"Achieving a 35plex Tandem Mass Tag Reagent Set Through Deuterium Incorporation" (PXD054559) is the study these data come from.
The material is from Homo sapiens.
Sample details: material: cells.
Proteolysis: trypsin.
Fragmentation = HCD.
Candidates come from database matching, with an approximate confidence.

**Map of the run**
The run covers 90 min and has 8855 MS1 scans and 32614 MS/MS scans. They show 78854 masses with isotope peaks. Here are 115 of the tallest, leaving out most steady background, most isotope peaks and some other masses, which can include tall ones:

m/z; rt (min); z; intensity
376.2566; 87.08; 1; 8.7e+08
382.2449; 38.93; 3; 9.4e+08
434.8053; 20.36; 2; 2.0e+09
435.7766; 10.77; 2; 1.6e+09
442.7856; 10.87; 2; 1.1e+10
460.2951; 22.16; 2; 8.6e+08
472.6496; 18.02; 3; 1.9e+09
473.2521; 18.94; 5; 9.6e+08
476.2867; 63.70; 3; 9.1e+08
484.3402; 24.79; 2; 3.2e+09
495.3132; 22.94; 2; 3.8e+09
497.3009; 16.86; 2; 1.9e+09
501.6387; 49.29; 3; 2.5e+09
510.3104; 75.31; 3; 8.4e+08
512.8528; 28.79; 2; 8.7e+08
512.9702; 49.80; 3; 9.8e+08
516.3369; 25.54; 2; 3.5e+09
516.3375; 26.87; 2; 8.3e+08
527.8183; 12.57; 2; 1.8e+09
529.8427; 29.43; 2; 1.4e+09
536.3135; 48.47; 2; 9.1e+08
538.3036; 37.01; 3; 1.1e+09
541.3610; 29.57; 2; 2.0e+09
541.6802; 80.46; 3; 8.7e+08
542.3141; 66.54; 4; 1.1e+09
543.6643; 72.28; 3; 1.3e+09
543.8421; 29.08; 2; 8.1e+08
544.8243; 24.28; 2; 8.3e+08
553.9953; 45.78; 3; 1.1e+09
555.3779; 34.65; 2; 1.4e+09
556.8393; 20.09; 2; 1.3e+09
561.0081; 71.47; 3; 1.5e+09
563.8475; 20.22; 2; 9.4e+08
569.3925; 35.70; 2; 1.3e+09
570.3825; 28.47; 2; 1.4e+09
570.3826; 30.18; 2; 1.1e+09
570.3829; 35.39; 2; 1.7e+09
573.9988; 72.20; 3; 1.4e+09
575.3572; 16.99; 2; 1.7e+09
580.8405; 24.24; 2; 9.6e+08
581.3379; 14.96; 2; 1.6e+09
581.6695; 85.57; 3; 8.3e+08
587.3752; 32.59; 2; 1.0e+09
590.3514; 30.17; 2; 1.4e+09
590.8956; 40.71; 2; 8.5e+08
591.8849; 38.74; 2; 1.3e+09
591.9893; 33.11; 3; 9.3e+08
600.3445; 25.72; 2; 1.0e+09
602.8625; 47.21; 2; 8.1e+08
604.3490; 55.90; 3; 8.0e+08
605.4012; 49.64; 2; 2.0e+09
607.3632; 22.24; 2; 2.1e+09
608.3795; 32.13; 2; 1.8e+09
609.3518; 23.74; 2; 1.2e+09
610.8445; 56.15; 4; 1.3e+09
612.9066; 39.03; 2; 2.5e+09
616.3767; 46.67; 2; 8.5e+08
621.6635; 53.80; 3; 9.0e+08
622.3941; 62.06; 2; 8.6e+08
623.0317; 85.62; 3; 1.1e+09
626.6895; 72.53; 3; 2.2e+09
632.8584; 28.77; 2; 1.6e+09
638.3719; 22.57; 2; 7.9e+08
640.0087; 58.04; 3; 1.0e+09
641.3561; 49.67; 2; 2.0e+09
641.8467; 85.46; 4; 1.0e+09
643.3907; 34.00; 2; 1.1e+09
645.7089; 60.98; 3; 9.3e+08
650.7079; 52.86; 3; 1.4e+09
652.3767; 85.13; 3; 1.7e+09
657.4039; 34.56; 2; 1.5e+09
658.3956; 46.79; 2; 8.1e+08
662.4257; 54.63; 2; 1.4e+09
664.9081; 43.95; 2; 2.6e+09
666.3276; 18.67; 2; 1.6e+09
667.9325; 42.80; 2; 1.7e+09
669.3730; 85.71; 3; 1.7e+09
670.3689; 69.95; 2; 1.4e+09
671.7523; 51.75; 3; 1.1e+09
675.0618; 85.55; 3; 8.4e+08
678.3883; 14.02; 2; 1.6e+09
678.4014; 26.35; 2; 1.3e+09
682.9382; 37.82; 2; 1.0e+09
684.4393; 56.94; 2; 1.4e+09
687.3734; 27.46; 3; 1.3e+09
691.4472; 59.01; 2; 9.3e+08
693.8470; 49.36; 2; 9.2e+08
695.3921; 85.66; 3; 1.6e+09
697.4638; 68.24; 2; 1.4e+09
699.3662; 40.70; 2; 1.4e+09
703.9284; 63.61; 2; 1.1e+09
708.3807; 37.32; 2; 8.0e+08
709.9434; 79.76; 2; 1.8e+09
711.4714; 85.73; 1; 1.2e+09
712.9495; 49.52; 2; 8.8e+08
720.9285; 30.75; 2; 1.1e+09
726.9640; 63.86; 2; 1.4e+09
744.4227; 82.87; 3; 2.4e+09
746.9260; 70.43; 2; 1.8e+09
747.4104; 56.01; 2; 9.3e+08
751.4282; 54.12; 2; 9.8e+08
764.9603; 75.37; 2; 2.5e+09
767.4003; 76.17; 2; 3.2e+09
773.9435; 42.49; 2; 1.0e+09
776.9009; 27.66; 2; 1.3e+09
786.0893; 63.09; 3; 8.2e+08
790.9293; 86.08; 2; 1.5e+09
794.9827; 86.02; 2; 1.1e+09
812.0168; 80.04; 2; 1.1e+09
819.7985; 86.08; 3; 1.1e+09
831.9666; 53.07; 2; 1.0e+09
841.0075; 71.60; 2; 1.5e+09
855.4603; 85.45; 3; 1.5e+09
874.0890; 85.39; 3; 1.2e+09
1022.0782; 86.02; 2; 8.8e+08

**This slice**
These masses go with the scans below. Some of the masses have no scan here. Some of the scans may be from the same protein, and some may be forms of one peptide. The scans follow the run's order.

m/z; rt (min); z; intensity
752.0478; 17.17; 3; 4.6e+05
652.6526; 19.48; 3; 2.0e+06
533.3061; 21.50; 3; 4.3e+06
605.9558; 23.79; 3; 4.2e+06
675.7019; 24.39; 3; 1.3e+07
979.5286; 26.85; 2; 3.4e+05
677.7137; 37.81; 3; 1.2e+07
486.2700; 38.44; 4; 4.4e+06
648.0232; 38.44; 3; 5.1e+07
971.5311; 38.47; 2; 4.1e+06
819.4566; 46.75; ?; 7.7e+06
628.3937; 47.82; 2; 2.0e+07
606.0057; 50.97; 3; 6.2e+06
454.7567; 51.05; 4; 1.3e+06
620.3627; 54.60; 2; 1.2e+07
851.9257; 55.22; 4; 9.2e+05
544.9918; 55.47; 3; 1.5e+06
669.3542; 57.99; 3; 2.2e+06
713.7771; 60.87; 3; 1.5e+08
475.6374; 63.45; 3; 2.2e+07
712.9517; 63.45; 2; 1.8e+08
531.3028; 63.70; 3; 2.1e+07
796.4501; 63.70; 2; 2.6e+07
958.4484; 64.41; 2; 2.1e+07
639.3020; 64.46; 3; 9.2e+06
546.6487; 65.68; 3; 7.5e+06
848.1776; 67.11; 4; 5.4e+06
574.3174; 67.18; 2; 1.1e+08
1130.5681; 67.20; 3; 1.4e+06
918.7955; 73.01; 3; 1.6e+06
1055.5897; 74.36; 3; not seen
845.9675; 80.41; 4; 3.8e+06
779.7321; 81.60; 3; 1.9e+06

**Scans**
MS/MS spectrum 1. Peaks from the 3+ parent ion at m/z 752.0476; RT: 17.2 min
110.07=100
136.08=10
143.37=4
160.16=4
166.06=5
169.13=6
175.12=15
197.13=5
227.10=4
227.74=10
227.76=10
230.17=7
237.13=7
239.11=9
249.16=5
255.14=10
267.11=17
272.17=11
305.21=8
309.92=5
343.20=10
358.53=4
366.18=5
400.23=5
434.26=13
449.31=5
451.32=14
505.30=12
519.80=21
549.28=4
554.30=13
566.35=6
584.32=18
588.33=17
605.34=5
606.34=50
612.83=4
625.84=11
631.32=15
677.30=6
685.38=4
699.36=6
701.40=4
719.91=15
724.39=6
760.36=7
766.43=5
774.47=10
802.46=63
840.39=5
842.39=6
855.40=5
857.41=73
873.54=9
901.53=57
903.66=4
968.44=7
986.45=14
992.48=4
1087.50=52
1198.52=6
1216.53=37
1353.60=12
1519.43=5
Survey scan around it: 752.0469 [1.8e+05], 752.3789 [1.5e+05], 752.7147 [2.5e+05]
Peak labels:
110.07  immonium H
169.13  internal PV-CO
175.12  y1
197.13  internal PV
227.10  internal EP
237.13  internal VH
239.11  internal HE-CO
255.14  y2-NH3
267.11  internal HE
272.17  y2
305.21  tag ion
366.18  internal VHE
400.23  y3
434.26  b1
505.30  b2
519.80  b7++
584.32  b8++
588.33  b3-H2O
606.34  b3
625.84  b9-H2O++
631.32  y6
677.30  y12++
685.38  b4-H2O
699.36  b10++
760.36  y7
774.47  a5
802.46  b5
857.41  y8
873.54  a6
901.53  b6
968.44  y9-H2O
986.45  y9
1087.50  y10
1216.53  y11
1353.60  y12
Shortlist:
1) [+304.2071]-EATPVVHETEPESGSQPR (confident, 99%)
From: Protein PRRC2C (PRRC2C, Q9Y520)

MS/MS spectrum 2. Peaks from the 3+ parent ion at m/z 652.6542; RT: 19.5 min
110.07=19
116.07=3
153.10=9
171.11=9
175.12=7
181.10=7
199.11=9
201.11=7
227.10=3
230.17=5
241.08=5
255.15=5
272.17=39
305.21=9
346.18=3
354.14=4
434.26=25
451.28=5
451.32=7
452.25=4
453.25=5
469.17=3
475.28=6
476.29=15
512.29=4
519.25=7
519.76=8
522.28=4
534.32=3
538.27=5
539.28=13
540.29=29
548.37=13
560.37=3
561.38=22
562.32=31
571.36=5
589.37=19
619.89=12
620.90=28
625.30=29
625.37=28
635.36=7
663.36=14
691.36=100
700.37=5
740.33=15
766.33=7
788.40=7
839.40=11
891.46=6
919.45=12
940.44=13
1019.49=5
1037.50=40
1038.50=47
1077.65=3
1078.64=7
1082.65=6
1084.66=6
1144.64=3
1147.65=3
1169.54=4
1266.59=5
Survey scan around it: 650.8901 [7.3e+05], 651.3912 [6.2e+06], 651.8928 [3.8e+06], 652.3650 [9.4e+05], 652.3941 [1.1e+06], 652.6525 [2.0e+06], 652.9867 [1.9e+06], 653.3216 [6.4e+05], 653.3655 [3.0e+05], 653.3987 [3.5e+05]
Peak labels:
110.07  immonium H
171.11  internal PT-CO
175.12  y1
181.10  internal PT-H2O
199.11  internal PT
227.10  internal EP
255.15  y2-NH3
272.17  y2
305.21  tag ion
354.14  internal SHE
434.26  b1
469.17  internal DSHE
519.25  y9++
519.76  y9++ M+1
534.32  a2
538.27  y4
562.32  b2
625.30  y5
663.36  a3
691.36  b3
740.33  y6
788.40  b4
839.40  y7
891.46  a5
919.45  b5
940.44  y8
1019.49  y9-H2O
1037.50  y9
1038.50  y9 M+1
Shortlist:
1) [+304.2071]-EQEPMPTVDSHEPR (confident, 99%)
From: Jupiter microtubule associated homolog 2 (JPT2, Q9H910)

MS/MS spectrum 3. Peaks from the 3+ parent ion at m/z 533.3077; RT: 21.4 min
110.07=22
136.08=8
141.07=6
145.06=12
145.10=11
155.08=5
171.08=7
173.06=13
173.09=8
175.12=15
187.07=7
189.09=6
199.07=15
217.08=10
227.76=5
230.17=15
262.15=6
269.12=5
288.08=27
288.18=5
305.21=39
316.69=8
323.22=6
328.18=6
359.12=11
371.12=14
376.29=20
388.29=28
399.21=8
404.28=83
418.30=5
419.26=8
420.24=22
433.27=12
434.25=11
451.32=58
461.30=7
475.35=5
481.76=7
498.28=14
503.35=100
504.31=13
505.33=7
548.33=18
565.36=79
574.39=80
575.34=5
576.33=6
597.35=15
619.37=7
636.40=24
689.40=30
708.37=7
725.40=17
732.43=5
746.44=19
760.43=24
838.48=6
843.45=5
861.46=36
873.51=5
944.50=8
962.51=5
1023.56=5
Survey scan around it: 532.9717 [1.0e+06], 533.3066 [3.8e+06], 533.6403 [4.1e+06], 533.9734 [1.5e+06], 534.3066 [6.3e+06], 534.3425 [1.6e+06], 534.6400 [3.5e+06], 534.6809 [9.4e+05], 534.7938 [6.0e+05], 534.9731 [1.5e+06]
Peak labels:
110.07  immonium H
175.12  y1
262.15  y2
305.21  tag ion
399.21  y3
433.27  b1
498.28  y4
504.31  b2
575.34  b3
597.35  y5
708.37  y6-NH3
725.40  y6
732.43  a6
760.43  b6
838.48  y7
873.51  b7
1023.56  y10
Shortlist:
1) [+304.2071]-QAAGGALQVVHSR (confident, 99%)
From: Solute carrier family 38 member 10 (SLC38A10, Q9HBR0)

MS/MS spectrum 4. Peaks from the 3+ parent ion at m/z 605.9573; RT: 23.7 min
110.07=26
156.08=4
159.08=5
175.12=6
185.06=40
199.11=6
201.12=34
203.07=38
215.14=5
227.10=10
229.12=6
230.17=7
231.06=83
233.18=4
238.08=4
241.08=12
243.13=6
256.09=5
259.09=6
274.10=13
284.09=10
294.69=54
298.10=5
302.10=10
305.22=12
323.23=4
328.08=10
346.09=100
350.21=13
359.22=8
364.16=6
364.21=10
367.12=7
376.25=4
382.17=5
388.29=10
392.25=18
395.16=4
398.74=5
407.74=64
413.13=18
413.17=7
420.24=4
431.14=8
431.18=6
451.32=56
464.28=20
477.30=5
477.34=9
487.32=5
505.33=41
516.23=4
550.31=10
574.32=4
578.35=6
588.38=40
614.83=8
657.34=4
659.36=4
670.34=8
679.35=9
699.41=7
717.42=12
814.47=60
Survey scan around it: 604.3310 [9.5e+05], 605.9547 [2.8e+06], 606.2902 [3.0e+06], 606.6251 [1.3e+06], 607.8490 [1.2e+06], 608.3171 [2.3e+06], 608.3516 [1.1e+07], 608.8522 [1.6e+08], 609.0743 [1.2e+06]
Peak labels:
110.07  immonium H
199.11  internal PE-CO
201.12  internal DI-CO
203.07  a2
215.14  internal IE-CO
227.10  internal PE
229.12  internal DI
231.06  b2
241.08  internal EE-H2O
243.13  internal IE
259.09  internal EE
284.09  internal EGD-H2O
294.69  y2++
302.10  internal EGD
305.22  tag ion
328.08  b3-H2O
346.09  b3
350.21  y3-H2O++
359.22  y3++
364.16  internal PEH
398.74  y4-H2O++
407.74  y4++
431.14  internal EEGD
451.32  y1
464.28  y5++
550.31  y7++
588.38  y2
614.83  y8++
670.34  y9-H2O++
679.35  y9++
699.41  y3-H2O
717.42  y3
814.47  y4
Shortlist:
1) DDDIEEGDLPEHK[+304.2071] (confident, 99%)
From: LRP chaperone MESD (MESD, Q14696)

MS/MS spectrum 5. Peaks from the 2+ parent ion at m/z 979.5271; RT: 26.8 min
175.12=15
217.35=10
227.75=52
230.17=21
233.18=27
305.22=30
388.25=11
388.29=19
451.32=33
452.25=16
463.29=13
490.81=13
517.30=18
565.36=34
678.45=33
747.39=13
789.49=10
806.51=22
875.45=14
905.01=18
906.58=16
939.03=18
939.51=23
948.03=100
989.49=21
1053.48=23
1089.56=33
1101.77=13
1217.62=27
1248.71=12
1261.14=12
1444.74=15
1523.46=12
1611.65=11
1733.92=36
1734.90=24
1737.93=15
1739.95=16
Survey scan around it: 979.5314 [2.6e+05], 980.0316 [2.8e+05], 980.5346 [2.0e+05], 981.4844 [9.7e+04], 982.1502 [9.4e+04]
Peak labels:
305.22  tag ion
451.32  y1
452.25  b1
517.30  b2-CH4SO
565.36  y2
678.45  y3
747.39  b4-CH4SO
789.49  y4-NH3
806.51  y4
989.49  b6-CH4SO
1053.48  b6
1248.71  y8
Shortlist:
1) [+304.2071]-M[+15.9949]EETQNVQLNK[+304.2071] (confident, 99%)
From: Vacuolar protein sorting-associated protein 37B (VPS37B, Q9H9H4)

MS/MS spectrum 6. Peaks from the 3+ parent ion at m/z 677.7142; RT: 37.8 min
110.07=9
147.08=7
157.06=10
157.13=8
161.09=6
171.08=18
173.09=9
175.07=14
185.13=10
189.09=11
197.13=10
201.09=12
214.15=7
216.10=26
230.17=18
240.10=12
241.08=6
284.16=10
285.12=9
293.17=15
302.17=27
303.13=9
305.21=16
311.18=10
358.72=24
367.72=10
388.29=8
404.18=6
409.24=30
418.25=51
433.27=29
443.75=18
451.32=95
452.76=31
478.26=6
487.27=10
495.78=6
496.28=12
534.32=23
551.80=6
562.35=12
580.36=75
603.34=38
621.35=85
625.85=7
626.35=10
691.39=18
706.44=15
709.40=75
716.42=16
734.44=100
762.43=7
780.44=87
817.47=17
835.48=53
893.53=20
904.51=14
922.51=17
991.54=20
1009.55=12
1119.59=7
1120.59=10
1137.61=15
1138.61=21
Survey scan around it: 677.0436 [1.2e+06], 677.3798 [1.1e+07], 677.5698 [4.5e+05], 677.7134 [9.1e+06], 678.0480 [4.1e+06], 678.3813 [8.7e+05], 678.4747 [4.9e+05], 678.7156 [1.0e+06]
Peak labels:
147.08  internal SS-CO
157.06  internal SS-H2O
157.13  internal LA-CO
161.09  internal TS-CO
171.08  internal TS-H2O
173.09  internal AE-CO
175.07  internal SS
185.13  internal LA
189.09  internal TS
201.09  internal AE
216.10  internal SQ
285.12  internal SSQ-H2O
303.13  internal SSQ
305.21  tag ion
404.18  internal TSSQ
433.27  b1
451.32  y1
534.32  b2
562.35  y2-H2O
580.36  y2
603.34  b3-H2O
621.35  b3
691.39  y3-H2O
706.44  a4
709.40  y3
716.42  b4-H2O
734.44  b4
762.43  y4-H2O
780.44  y4
817.47  b5-H2O
835.48  b5
893.53  y5
904.51  b6-H2O
922.51  b6
991.54  b7-H2O
1009.55  b7
1119.59  b8-H2O
1120.59  b8-H2O M+1
1137.61  b8
1138.61  b8 M+1
Shortlist:
1) [+304.2071]-QTSLTSSQLAEEK[+304.2071] as its M+1 isotope (confident, 99%)
From: Angiomotin-like protein 1 (AMOTL1, Q8IY63)

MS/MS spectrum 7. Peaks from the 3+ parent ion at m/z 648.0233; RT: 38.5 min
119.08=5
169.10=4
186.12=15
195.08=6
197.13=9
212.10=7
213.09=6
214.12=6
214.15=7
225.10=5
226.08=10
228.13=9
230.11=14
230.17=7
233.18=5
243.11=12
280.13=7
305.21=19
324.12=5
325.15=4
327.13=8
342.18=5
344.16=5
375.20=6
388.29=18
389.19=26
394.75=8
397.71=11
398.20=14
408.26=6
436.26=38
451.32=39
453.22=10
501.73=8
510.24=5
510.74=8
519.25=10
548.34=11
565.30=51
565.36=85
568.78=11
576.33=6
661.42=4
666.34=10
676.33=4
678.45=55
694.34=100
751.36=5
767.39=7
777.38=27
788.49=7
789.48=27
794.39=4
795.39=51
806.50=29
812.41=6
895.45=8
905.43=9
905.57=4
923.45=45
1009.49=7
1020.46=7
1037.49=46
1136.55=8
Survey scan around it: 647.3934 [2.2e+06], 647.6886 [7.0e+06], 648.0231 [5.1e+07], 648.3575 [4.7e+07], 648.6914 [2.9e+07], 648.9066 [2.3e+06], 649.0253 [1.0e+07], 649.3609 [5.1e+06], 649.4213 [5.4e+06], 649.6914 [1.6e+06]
Compared with scan 5, this peptide measures about 15.99 Da lighter. The peaks in common include that scan's y1, y2, y3 and y4. Shifted by that mass: that scan's b1 to 436.26, b6 to 1037.49.
Peak labels:
186.12  internal NV-CO
212.10  internal TQ-H2O
214.12  internal NV
228.13  internal VQ
230.11  internal TQ
243.11  internal QN
305.21  tag ion
342.18  internal QNV
344.16  internal TQN
408.26  a1
436.26  b1
451.32  y1
548.34  y2-NH3
565.30  b2
565.36  y2
661.42  y3-NH3
666.34  a3
676.33  b3-H2O
678.45  y3
694.34  b3
767.39  a4
777.38  b4-H2O
788.49  y4-H2O
789.48  y4-NH3
795.39  b4
806.50  y4
895.45  a5
905.43  b5-H2O
905.57  y5
923.45  b5
1009.49  a6
1020.46  b6-NH3
1037.49  b6
1136.55  b7
Shortlist:
1) [+304.2071]-MEETQNVQLNK[+304.2071] (confident, 99%)
From: Vacuolar protein sorting-associated protein 37B (VPS37B, Q9H9H4)

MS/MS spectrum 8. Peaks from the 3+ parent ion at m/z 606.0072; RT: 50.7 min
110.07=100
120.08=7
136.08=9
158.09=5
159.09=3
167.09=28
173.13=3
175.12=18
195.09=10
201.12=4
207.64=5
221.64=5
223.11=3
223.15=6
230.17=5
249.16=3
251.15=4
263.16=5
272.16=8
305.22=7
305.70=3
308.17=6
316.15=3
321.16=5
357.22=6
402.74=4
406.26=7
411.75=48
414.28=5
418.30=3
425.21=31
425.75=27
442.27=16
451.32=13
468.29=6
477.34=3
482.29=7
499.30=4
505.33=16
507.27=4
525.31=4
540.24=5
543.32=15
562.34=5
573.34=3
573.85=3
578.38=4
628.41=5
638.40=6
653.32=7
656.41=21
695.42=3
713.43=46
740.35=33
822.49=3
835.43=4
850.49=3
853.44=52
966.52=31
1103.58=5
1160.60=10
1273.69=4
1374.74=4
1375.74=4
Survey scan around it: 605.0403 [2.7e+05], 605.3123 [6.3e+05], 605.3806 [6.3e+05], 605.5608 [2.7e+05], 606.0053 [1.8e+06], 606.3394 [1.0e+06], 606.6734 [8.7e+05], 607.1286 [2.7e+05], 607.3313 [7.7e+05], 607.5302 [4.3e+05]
Peak labels:
110.07  immonium H
136.08  immonium Y
158.09  y1-NH3
167.09  internal GH-CO
173.13  internal LS-CO
175.12  y1
195.09  internal GH
201.12  internal LS
221.64  b1++
223.15  internal HL-CO
251.15  internal HL
263.16  b2-H2O++
272.16  b2++
305.22  tag ion
308.17  internal LGH
316.15  internal SLD
321.16  y2-NH3
357.22  b4++
414.28  a1
425.21  y3
425.75  b5++
442.27  b1
482.29  b6++
525.31  b2-H2O
540.24  y4
543.32  b2
573.34  b8-H2O++
628.41  a3
638.40  b3-H2O
653.32  y5
656.41  b3
695.42  b4-H2O
713.43  b4
740.35  y6
822.49  a5
835.43  y7-H2O
850.49  b5
853.44  y7
966.52  y8
1103.58  y9
1160.60  y10
1273.69  y11
1374.74  y12
1375.74  y12 M+1
Shortlist:
1) [+304.2071]-HTLGHLLSLDSYR (confident, 99%)
From: Procollagen-lysine,2-oxoglutarate 5-dioxygenase 1 (PLOD1, Q02809)

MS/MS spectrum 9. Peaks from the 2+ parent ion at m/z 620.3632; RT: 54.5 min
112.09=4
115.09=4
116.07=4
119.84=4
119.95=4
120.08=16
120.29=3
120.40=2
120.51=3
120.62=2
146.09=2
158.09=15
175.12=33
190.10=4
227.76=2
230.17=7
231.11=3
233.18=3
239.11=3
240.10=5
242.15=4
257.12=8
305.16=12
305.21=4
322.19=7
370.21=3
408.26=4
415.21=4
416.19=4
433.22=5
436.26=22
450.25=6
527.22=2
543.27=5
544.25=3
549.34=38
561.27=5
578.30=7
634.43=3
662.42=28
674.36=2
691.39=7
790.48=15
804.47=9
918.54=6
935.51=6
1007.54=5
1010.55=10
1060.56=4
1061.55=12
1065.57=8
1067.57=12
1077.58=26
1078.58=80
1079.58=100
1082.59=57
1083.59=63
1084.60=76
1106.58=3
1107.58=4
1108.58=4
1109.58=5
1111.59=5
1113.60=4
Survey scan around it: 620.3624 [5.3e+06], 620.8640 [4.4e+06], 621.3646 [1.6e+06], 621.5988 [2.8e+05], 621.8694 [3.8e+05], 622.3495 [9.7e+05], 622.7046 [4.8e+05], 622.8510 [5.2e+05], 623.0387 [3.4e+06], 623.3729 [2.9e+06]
Peak labels:
112.09  immonium R-NH3
120.08  immonium F
158.09  y1-NH3
175.12  y1
305.16  y2-NH3
305.21  tag ion
322.19  y2
370.21  internal IQQ
408.26  a1
433.22  y3-NH3
436.26  b1
450.25  y3
549.34  b2
561.27  y4-NH3
578.30  y4
634.43  a3
662.42  b3
674.36  y5-NH3
691.39  y5
790.48  b4
804.47  y6
918.54  b5
Shortlist:
1) [+304.2071]-MLIQQFR (confident, 99%)
From: E3 ubiquitin-protein transferase MAEA (MAEA, Q7L5Y9)

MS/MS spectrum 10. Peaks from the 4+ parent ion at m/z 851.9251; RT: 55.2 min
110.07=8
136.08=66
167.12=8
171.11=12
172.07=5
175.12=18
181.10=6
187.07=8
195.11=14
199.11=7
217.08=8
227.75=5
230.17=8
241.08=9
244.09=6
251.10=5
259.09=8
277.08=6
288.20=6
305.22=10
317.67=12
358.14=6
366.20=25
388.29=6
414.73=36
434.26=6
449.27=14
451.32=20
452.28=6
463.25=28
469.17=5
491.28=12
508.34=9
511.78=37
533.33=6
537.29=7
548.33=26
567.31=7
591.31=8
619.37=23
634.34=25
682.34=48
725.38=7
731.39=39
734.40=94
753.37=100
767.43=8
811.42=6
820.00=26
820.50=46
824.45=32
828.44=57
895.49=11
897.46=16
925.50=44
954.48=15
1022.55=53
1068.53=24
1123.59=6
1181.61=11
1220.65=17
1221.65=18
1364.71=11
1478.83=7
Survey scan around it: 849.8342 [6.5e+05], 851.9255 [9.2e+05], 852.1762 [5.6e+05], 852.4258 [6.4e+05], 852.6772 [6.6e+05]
Peak labels:
110.07  immonium H
136.08  immonium Y
167.12  internal PP-CO
171.11  internal VA
172.07  internal GN
175.12  y1
181.10  internal PT-H2O
187.07  internal AD
195.11  internal PP
199.11  internal PT
244.09  internal EN
277.08  internal M[+15.9949]E
305.22  tag ion
317.67  y5++
358.14  internal NQD
366.20  y6++
414.73  y7++
449.27  b2
463.25  y8++
511.78  y9++
537.29  y4
548.33  b3
619.37  b4
634.34  y5
731.39  y6
734.40  b5
811.42  y7-NH3
828.44  y7
897.46  b6
925.50  y8
954.48  b7
1022.55  y9
1068.53  b8
1123.59  y10
1181.61  b9
1220.65  y11
1221.65  y11 M+1
1364.71  y13
Shortlist:
1) [+304.2071]-GSVADYGNLM[+15.9949]ENQDLLGSPTPPPPPPHQR (confident, 99%)
From: Dedicator of cytokinesis protein 1 (DOCK1, Q14185)

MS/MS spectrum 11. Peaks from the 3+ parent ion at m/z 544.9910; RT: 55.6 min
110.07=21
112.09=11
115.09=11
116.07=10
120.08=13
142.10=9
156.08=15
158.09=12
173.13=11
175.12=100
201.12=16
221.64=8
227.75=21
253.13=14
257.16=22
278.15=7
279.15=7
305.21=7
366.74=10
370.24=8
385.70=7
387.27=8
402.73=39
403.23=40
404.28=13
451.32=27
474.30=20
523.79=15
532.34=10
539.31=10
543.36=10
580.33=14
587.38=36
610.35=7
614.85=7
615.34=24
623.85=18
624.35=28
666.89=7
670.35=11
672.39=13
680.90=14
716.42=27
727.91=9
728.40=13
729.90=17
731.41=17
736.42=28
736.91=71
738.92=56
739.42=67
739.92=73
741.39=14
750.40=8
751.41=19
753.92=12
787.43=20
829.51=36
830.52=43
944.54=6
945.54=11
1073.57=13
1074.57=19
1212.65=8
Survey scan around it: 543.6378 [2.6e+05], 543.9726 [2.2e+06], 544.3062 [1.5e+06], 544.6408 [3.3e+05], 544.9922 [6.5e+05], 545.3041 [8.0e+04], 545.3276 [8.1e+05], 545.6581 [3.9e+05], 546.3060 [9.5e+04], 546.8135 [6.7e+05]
Peak labels:
112.09  immonium R-NH3
158.09  y1-NH3
175.12  y1
257.16  y2-NH3
305.21  tag ion
370.24  y3-NH3
387.27  y3
402.73  b4++
403.23  b4++ M+1
404.28  b1
474.30  y4
523.79  b6++
539.31  precursor-NH3+++
543.36  b2-NH3
580.33  b7++
587.38  y5
614.85  b8-H2O++
615.34  y10++
623.85  b8++
672.39  b3-NH3
716.42  y6
787.43  b4-NH3
829.51  y7
944.54  y8
1073.57  y9
1212.65  y10-NH3
Shortlist:
1) [+304.2071]-VREDLELSLVR (confident, 99%)
From: Arf-GAP with coiled-coil, ANK repeat and PH domain-containing protein 3 (ACAP3, Q96P50)

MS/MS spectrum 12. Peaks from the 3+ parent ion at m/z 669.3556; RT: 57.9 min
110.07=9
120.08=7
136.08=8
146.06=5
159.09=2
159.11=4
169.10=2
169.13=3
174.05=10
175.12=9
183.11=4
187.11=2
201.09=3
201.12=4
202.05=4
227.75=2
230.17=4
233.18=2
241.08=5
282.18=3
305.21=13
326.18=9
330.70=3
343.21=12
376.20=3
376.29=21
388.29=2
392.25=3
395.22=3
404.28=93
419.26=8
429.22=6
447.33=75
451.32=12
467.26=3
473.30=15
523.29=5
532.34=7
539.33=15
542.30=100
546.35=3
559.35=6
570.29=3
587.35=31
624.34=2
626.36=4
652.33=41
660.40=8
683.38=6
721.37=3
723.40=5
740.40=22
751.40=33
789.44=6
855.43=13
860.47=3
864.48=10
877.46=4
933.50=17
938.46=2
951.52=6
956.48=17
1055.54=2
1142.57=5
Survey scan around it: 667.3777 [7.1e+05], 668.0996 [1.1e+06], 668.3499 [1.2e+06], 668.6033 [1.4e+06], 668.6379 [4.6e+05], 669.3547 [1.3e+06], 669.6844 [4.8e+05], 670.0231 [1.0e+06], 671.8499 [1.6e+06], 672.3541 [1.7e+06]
Peak labels:
175.12  y1
305.21  tag ion
326.18  y3-NH3
343.21  y3
392.25  b1
523.29  b2
539.33  y5
626.36  y6
652.33  b3
683.38  y7
723.40  a4
740.40  y8
751.40  b4
855.43  y9
864.48  b5
933.50  b6-H2O
938.46  y10-H2O
951.52  b6
956.48  y10
1055.54  y11
1142.57  y12
Shortlist:
1) [+304.2071]-SMEVLSVTDGGSPVPAR (confident, 99%)
From: Serine/threonine-protein kinase BRSK2 (BRSK2, Q8IWQ3)

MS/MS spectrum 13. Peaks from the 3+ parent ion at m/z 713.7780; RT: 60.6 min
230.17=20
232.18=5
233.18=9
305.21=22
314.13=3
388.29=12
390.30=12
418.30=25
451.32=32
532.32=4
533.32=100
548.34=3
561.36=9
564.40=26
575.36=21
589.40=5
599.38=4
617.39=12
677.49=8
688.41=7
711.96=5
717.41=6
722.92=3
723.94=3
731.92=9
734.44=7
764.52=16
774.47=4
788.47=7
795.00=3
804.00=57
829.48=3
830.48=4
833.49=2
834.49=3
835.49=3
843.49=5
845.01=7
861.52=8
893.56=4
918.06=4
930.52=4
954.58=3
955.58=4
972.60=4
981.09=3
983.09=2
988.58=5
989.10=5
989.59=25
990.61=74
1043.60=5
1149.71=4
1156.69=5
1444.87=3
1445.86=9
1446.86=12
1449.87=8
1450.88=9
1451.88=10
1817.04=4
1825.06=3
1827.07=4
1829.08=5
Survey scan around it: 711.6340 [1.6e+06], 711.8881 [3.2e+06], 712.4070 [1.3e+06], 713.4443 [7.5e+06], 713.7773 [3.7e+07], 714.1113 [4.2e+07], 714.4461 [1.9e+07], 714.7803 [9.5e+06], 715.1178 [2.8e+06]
Peak labels:
305.21  tag ion
314.13  internal PES
390.30  a1
418.30  b1
451.32  y1
533.32  b2
564.40  y2
575.36  b5++
599.38  internal PSK[+304.2071]-H2O
617.39  internal PSK[+304.2071]
677.49  y3
688.41  b7++
711.96  y7++
717.41  b4
722.92  b8-H2O++
731.92  b8++
764.52  y4
788.47  b9++
795.00  y9-H2O++
804.00  y9++
843.49  internal PSK[+304.2071]PE
845.01  b10++
861.52  y10++
893.56  y5
930.52  internal PSK[+304.2071]PES
972.60  y6-H2O
990.61  y6
1149.71  b5
Shortlist:
1) [+304.2071]-IDPSK[+304.2071]PESILK[+304.2071] (confident, 99%)
From: LRP chaperone MESD (MESD, Q14696)

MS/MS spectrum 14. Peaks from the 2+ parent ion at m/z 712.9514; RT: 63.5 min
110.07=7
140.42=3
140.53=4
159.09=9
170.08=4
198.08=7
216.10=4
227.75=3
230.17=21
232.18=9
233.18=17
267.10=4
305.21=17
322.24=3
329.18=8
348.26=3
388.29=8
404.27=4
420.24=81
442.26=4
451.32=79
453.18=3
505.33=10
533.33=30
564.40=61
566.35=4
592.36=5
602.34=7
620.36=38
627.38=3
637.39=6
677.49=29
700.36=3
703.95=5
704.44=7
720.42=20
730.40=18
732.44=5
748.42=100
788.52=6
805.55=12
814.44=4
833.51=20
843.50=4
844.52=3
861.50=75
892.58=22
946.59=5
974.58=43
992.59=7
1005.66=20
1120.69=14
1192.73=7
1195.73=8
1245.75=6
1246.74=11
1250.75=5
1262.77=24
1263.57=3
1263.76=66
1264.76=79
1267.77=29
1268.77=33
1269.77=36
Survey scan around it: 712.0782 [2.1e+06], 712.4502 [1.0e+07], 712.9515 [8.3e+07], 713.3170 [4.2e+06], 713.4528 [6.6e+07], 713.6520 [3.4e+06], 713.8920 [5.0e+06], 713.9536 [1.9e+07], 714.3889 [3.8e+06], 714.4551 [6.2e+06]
Peak labels:
216.10  internal SQ
305.21  tag ion
329.18  internal LSQ
420.24  b1
442.26  internal LSQI
451.32  y1
505.33  a2
533.33  b2
564.40  y2
592.36  a3
602.34  b3-H2O
620.36  b3
677.49  y3
703.95  precursor-H2O++
704.44  precursor-NH3++
720.42  a4
730.40  b4-H2O
748.42  b4
788.52  y4-NH3
805.55  y4
833.51  a5
843.50  b5-H2O
861.50  b5
892.58  y5
946.59  a6
974.58  b6
1005.66  y6
Shortlist:
1) [+304.2071]-DLSQILK[+304.2071] (confident, 99%)
From: Syntaxin-binding protein 2 (STXBP2, Q15833) (or a close relative)

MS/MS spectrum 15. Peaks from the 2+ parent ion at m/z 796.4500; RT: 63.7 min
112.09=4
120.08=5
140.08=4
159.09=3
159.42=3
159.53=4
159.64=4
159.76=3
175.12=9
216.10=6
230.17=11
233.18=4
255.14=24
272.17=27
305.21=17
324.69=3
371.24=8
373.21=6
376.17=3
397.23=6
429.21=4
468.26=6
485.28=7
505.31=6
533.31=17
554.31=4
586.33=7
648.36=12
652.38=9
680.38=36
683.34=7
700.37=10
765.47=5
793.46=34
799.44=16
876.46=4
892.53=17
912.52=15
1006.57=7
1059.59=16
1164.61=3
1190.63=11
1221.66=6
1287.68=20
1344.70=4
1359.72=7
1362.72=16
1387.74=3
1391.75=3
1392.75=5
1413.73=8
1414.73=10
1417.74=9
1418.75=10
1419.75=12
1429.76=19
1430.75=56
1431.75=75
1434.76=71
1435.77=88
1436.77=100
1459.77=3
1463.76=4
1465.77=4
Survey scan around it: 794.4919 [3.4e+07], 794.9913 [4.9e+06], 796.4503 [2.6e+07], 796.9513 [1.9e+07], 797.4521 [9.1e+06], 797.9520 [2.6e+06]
Peak labels:
112.09  immonium R-NH3
120.08  immonium F
175.12  y1
255.14  y2-NH3
272.17  y2
305.21  tag ion
371.24  y3
429.21  internal VNTN
468.26  y4-NH3
485.28  y4
505.31  a2
533.31  b2
586.33  y5
652.38  a3
680.38  b3
683.34  y6-NH3
700.37  y6
765.47  a4
793.46  b4
799.44  y7
892.53  b5
912.52  y8
1006.57  b6
1059.59  y9
1190.63  y10
1221.66  b8
Shortlist:
1) [+304.2071]-PMFIVNTNVPR (confident, 99%)
From: Macrophage migration inhibitory factor (MIF, P14174)

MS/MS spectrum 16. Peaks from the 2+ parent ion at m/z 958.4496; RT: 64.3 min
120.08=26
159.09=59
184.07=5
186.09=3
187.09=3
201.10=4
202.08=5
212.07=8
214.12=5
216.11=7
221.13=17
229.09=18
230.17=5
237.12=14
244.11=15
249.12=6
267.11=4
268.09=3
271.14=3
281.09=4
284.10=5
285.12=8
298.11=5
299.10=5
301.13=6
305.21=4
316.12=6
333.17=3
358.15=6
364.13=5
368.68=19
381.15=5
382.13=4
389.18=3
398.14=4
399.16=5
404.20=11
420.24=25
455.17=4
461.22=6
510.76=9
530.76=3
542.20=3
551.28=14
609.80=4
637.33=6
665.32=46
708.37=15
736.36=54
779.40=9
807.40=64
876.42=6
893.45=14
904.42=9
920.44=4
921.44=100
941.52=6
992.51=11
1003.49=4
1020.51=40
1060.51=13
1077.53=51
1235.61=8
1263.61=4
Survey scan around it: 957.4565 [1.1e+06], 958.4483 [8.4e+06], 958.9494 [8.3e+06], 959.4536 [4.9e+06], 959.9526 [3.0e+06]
Peak labels:
120.08  immonium F
159.09  immonium W
184.07  internal NS-H2O
186.09  internal NA
201.10  internal NN-CO
202.08  internal NS
214.12  internal NV
216.11  internal GW-CO
221.13  internal TF-CO
229.09  internal NN
237.12  y2
244.11  internal GW
249.12  internal TF
271.14  internal NVG
298.11  internal NNS-H2O
301.13  internal WN
305.21  tag ion
316.12  internal NNS
358.15  internal GWN
420.24  b1
551.28  b2
637.33  a3
665.32  b3
708.37  a4
736.36  b4
779.40  a5
807.40  b5
893.45  a6
904.42  b6-NH3
921.44  b6
992.51  a7
1003.49  b7-NH3
1020.51  b7
1060.51  b8-NH3
1077.53  b8
1235.61  a9
1263.61  b9
Shortlist:
1) [+304.2071]-DMNAANVGWNNSTFA (confident, 99%)
From: Macrophage migration inhibitory factor (MIF, P14174)

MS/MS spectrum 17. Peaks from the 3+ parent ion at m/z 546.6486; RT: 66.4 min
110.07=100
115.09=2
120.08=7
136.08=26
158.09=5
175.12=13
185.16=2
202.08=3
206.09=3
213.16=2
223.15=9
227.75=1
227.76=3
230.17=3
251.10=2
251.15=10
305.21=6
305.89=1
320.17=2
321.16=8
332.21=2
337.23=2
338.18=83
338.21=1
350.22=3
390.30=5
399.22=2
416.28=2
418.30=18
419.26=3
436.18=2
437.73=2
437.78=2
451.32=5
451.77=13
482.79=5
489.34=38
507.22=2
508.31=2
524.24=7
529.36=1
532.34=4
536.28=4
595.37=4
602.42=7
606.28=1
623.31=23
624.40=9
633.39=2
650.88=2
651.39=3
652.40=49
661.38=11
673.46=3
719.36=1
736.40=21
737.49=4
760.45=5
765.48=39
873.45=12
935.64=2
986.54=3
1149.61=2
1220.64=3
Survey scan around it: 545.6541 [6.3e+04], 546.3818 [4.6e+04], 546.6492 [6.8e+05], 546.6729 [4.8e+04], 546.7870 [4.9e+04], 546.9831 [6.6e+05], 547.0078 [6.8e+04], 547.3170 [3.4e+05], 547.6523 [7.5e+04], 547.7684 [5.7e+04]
Peak labels:
110.07  immonium H
136.08  immonium Y
158.09  y1-NH3
175.12  y1
185.16  internal LV-CO
213.16  internal LV
223.15  internal IH-CO
251.15  internal IH
305.21  tag ion
320.17  y2-H2O
321.16  y2-NH3
338.18  y2
350.22  internal HLV
390.30  a1
399.22  internal LVAD
418.30  b1
436.18  y3-NH3
451.77  b5++
489.34  b2
507.22  y4-NH3
508.31  b6++
524.24  y4
606.28  y5-NH3
623.31  y5
624.40  a3
650.88  b9++
652.40  b3
719.36  y6-NH3
736.40  y6
737.49  a4
765.48  b4
873.45  y7
986.54  y8
1149.61  y9
1220.64  y10
Shortlist:
1) [+304.2071]-IAYIHLVADYR (confident, 99%)
From: Ubiquitin-protein ligase E3C (UBE3C, Q15386)

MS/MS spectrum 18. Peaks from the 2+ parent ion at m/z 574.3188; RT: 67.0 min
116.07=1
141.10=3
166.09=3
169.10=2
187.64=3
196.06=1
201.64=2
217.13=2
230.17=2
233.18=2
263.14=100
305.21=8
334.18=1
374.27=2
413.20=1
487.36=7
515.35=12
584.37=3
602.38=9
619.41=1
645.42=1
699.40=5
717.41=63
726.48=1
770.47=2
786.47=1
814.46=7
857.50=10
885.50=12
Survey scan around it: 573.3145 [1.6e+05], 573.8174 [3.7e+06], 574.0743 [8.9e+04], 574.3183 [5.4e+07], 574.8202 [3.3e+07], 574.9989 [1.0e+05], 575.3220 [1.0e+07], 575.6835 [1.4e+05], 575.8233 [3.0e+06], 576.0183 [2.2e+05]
Peak labels:
141.10  internal PA-CO
166.09  y1
169.10  internal PA
263.14  y2
305.21  tag ion
334.18  y3
374.27  a1
413.20  internal LSDP
487.36  a2
515.35  b2
584.37  b3-H2O
602.38  b3
699.40  b4-H2O
717.41  b4
786.47  a5
814.46  b5
857.50  a6
885.50  b6
Shortlist:
1) [+304.2071]-PLSDPAPF (confident, 99%)
From: Tumor protein D54 (TPD52L2, O43399)

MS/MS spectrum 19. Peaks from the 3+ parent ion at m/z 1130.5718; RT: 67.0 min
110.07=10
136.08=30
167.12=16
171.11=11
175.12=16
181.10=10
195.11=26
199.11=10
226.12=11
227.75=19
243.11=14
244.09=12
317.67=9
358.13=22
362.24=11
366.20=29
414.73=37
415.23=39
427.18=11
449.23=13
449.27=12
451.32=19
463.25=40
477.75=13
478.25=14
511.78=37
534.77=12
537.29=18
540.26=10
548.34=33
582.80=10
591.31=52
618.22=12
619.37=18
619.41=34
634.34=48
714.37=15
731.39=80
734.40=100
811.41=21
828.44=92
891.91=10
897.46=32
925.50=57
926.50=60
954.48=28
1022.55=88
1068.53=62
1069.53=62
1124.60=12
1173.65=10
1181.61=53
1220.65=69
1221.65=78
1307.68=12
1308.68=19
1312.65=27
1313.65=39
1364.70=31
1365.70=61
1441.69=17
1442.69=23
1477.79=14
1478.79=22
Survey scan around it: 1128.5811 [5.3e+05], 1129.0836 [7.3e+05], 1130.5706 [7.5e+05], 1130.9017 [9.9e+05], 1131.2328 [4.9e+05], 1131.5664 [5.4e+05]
Peak labels:
110.07  immonium H
136.08  immonium Y
167.12  internal PP-CO
171.11  internal VA
175.12  y1
181.10  internal PT-H2O
195.11  internal PP
199.11  internal PT
243.11  internal NQ
244.09  internal EN
317.67  y5++
358.13  internal NQD
362.24  b1
366.20  y6++
414.73  y7++
415.23  y7++ M+1
449.27  b2
463.25  y8++
511.78  y9++
537.29  y4
548.34  b3
619.37  b4
634.34  y5
714.37  y6-NH3
731.39  y6
734.40  b5
811.41  y7-NH3
828.44  y7
897.46  b6
925.50  y8
926.50  y8 M+1
954.48  b7
1022.55  y9
1068.53  b8
1069.53  b8 M+1
1181.61  b9
1220.65  y11
1221.65  y11 M+1
1307.68  y12
1308.68  y12 M+1
1312.65  b10
1313.65  b10 M+1
1364.70  y13
1365.70  y13 M+1
1441.69  b11
1442.69  b11 M+1
1477.79  y14
1478.79  y14 M+1
Shortlist:
1) [+304.2071]-GSVADYGNLMENQDLLGSPTPPPPPPHQR as its M+1 isotope (confident, 98%)
From: Dedicator of cytokinesis protein 1 (DOCK1, Q14185)

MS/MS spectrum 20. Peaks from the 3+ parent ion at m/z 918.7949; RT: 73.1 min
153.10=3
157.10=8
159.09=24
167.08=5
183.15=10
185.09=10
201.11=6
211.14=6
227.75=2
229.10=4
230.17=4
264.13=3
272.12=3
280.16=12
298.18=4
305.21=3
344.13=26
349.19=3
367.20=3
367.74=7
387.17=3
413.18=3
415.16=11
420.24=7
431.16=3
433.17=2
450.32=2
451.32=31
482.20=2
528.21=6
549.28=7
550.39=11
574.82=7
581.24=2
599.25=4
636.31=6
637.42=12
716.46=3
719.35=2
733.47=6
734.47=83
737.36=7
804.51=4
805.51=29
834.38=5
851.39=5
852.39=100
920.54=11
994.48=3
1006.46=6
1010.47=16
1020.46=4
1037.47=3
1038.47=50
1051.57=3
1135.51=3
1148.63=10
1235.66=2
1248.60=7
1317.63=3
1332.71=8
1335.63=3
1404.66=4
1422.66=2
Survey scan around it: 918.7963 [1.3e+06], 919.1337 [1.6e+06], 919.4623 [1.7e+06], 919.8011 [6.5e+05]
Peak labels:
157.10  internal SP-CO
159.09  immonium W
167.08  internal SP-H2O
183.15  internal PL-CO
185.09  internal SP
201.11  internal PM-CO
211.14  internal PL
229.10  internal PM
272.12  internal SSP
280.16  internal PLS-H2O
298.18  internal PLS
305.21  tag ion
344.13  internal PMD
367.74  y4++
413.18  internal PSPM
415.16  internal PMDA
420.24  b1
431.16  internal SPMD
451.32  y1
528.21  internal PSPMD
549.28  b2
550.39  y2
574.82  y8++
599.25  internal PSPMDA
636.31  b3
637.42  y3
716.46  y4-H2O
719.35  b4-H2O
734.47  y4
737.36  b4
805.51  y5
834.38  b5-H2O
852.39  b5
920.54  y6
1010.47  a6
1020.46  b6-H2O
1038.47  b6
1051.57  y7
1135.51  b7
1148.63  y8
1235.66  y9
1248.60  b8
1317.63  b9-H2O
1332.71  y10
1335.63  b9
1404.66  b10-H2O
1422.66  b10
Shortlist:
1) [+304.2071]-DESTDWPLSSPSPMDAPSVK[+304.2071] (confident, 99%)
From: Eukaryotic translation initiation factor 2-alpha kinase 3 (EIF2AK3, Q9NZJ5)

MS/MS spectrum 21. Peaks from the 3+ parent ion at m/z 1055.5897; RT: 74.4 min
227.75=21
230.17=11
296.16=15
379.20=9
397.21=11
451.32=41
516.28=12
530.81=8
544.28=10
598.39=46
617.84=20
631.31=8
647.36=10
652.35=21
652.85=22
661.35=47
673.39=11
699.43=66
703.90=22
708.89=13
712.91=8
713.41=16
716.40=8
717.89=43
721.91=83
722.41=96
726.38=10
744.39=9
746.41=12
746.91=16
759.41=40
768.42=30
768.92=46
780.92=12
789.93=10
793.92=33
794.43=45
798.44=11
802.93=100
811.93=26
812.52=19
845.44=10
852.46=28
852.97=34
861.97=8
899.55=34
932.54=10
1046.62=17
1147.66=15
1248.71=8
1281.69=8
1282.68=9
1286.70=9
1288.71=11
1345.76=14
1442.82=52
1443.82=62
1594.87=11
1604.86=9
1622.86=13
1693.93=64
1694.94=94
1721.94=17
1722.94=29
Peak labels:
296.16  internal PPT
397.21  internal PPTT
451.32  y1
530.81  b6++
544.28  internal PPTTF
598.39  y2
617.84  b8++
631.31  internal PPTTFS
652.35  b9-H2O++
652.85  b9-NH3++
661.35  b9++
673.39  y9++
699.43  y3
708.89  b10-H2O++
712.91  y10-H2O++
713.41  y10-H2O++ M+1
717.89  b10++
721.91  y10++
722.41  y10++ M+1
759.41  b11-H2O++
768.42  b11++
768.92  b11++ M+1
802.93  b12-H2O++
811.93  b12++
812.52  y4
852.46  b13-H2O++
852.97  b13-H2O++ M+1
899.55  y5
932.54  b5
1046.62  y6
1147.66  y7
1248.71  y8
1345.76  y9
1442.82  y10
1443.82  y10 M+1
1594.87  a12
1604.86  b12-H2O
1622.86  b12
1693.93  a13
1694.94  a13 M+1
1721.94  b13
1722.94  b13 M+1
Shortlist:
1) [+304.2071]-RETIQQSSSLTSVPPTTFSLTFK[+304.2071] as its M+1 isotope (confident, 99%)
From: Protein PRRC2C (PRRC2C, Q9Y520)

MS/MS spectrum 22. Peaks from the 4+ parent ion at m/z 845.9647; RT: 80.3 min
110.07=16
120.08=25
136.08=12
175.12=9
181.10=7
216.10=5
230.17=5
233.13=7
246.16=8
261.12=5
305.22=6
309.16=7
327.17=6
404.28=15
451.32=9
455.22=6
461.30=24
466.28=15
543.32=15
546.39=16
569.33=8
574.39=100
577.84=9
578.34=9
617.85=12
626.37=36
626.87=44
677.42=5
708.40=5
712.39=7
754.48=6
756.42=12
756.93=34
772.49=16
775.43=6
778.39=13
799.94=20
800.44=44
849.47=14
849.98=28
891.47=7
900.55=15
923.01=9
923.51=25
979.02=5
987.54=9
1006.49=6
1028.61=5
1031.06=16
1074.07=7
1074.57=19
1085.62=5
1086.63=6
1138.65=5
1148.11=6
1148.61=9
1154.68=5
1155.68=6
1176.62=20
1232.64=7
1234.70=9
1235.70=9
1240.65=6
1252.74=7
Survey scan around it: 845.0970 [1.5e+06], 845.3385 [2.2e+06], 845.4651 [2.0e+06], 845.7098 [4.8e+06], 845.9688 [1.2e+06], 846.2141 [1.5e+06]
Peak labels:
120.08  immonium F
136.08  immonium Y
175.12  y1
216.10  internal SQ
233.13  internal PY-CO
261.12  internal PY
305.22  tag ion
309.16  internal PTQ-H2O
327.17  internal PTQ
404.28  b1
455.22  internal PTQQ
461.30  b2
466.28  y4
546.39  a3
569.33  y10-NH3++
574.39  b3
577.84  y10++
578.34  y10++ M+1
617.85  y11-NH3++
626.37  y11++
626.87  y11++ M+1
754.48  b5-H2O
756.42  y13++
756.93  y13++ M+1
772.49  b5
799.94  y14++
800.44  y14++ M+1
849.47  y15++
849.98  y15++ M+1
900.55  b6
923.01  y16++
923.51  y16++ M+1
1028.61  b7
1074.07  y19++
1074.57  y19++ M+1
1085.62  b8
1086.63  b8 M+1
1154.68  y10
1155.68  y10 M+1
1234.70  y11-NH3
1235.70  y11-NH3 M+1
Shortlist:
1) [+304.2071]-VGLPTQQGFSSQFVSPYPPPLPQRPPPR as its M+2 isotope (leaning, 75%)
2) [+304.2071]-VGLPTQQGFSSQ[+0.9840]FVSPYPPPLPQRPPPR as its M+1 isotope (doubtful, 25%)
A deamidated peptide is hard to tell from a heavier isotope of the unmodified one.
From: Vacuolar protein sorting-associated protein 37B (VPS37B, Q9H9H4)

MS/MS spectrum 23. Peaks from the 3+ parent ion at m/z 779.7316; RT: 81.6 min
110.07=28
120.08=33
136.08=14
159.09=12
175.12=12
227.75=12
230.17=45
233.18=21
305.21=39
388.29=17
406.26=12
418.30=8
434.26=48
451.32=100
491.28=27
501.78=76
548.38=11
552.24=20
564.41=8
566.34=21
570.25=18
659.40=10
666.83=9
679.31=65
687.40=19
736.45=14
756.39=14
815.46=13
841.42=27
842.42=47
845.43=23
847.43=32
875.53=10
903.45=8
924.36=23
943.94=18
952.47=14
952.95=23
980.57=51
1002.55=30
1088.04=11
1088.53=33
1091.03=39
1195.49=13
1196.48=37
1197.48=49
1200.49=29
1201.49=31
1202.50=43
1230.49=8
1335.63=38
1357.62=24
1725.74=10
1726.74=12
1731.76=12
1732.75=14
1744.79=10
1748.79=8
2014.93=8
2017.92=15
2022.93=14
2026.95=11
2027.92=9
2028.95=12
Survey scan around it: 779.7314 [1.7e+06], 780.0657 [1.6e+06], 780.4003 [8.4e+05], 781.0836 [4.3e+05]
Peak labels:
120.08  immonium F
305.21  tag ion
406.26  a1
434.26  b1
451.32  y1
491.28  b2
566.34  y2
659.40  a4
687.40  b4
736.45  y4
815.46  b5
952.47  y14++
980.57  y6
1357.62  b9
Shortlist:
1) [+304.2071]-EGPVQFEEDPFGLDK[+304.2071] + a sodium ion in place of a proton (+21.982 Da) (site open) (fairly confident, 90%)
From: SNW domain-containing protein 1 (SNW1, Q13573)

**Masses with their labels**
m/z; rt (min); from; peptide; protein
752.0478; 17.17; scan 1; [+304.2071]-EATPVVHETEPESGSQPR; PRRC2C
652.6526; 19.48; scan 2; [+304.2071]-EQEPMPTVDSHEPR; JPT2
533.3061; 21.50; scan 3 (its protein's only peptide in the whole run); [+304.2071]-QAAGGALQVVHSR; SLC38A10 (rests on one peptide)
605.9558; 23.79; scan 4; DDDIEEGDLPEHK[+304.2071]; MESD
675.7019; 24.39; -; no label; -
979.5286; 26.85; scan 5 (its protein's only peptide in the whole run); [+304.2071]-M[+15.9949]EETQNVQLNK[+304.2071]; VPS37B (rests on one peptide)
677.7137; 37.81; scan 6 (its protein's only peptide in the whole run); [+304.2071]-QTSLTSSQLAEEK[+304.2071] as its M+1 isotope; AMOTL1 (rests on one peptide)
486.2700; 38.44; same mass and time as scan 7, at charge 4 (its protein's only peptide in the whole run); [+304.2071]-MEETQNVQLNK[+304.2071]; VPS37B (rests on one peptide)
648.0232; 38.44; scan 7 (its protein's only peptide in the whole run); [+304.2071]-MEETQNVQLNK[+304.2071]; VPS37B (rests on one peptide)
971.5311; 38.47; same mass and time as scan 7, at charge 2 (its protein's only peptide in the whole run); [+304.2071]-MEETQNVQLNK[+304.2071]; VPS37B (rests on one peptide)
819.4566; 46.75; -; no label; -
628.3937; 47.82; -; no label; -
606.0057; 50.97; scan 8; [+304.2071]-HTLGHLLSLDSYR; PLOD1
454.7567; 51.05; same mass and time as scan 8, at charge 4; [+304.2071]-HTLGHLLSLDSYR; PLOD1
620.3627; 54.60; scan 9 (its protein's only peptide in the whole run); [+304.2071]-MLIQQFR; MAEA (rests on one peptide)
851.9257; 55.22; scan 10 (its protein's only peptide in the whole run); [+304.2071]-GSVADYGNLM[+15.9949]ENQDLLGSPTPPPPPPHQR; DOCK1 (rests on one peptide)
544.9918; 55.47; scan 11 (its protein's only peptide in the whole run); [+304.2071]-VREDLELSLVR; ACAP3 (rests on one peptide)
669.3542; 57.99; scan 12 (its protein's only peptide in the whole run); [+304.2071]-SMEVLSVTDGGSPVPAR; BRSK2 (rests on one peptide)
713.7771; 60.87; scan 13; [+304.2071]-IDPSK[+304.2071]PESILK[+304.2071]; MESD
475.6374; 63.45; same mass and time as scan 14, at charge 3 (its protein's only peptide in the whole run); [+304.2071]-DLSQILK[+304.2071]; STXBP2 (or a close relative) (rests on one peptide)
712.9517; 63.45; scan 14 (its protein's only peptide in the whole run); [+304.2071]-DLSQILK[+304.2071]; STXBP2 (or a close relative) (rests on one peptide)
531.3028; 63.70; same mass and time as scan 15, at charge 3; [+304.2071]-PMFIVNTNVPR; MIF
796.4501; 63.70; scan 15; [+304.2071]-PMFIVNTNVPR; MIF
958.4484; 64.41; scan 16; [+304.2071]-DMNAANVGWNNSTFA; MIF
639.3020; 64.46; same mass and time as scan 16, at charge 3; [+304.2071]-DMNAANVGWNNSTFA; MIF
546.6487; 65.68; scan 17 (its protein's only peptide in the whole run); [+304.2071]-IAYIHLVADYR; UBE3C (rests on one peptide)
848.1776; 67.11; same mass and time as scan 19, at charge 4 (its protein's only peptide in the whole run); [+304.2071]-GSVADYGNLMENQDLLGSPTPPPPPPHQR as its M+1 isotope; DOCK1 (rests on one peptide)
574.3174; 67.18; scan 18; [+304.2071]-PLSDPAPF; TPD52L2
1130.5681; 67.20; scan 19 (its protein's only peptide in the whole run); [+304.2071]-GSVADYGNLMENQDLLGSPTPPPPPPHQR as its M+1 isotope; DOCK1 (rests on one peptide)
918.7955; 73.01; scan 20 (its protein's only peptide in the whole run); [+304.2071]-DESTDWPLSSPSPMDAPSVK[+304.2071]; EIF2AK3 (rests on one peptide)
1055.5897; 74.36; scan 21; [+304.2071]-RETIQQSSSLTSVPPTTFSLTFK[+304.2071] as its M+1 isotope; PRRC2C
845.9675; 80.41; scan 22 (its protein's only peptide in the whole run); [+304.2071]-VGLPTQQGFSSQFVSPYPPPLPQRPPPR as its M+2 isotope (uncertain); VPS37B (rests on one peptide)
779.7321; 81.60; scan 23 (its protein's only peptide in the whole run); [+304.2071]-EGPVQFEEDPFGLDK[+304.2071], carrying a sodium ion in place of a proton (+21.982 Da) at an undetermined site; SNW1 (rests on one peptide)

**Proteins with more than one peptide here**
- Scans 1 and 21: 2 peptides of Protein PRRC2C (PRRC2C, Q9Y520). These scans cover residues 639-656 and 2227-2249 of its 2896 residues.
- Scans 4 and 13: 2 peptides of LRP chaperone MESD (MESD, Q14696). These scans cover residues 73-85 and 96-106 of its 234 residues.
- Scans 5, 7 and 22: 2 peptides of Vacuolar protein sorting-associated protein 37B (VPS37B, Q9H9H4). These scans cover residues 35-45 and 247-274 of its 285 residues.
- Scans 15 and 16: 2 peptides of Macrophage migration inhibitory factor (MIF, P14174). These scans cover residues 2-12 and 101-115 of its 115 residues.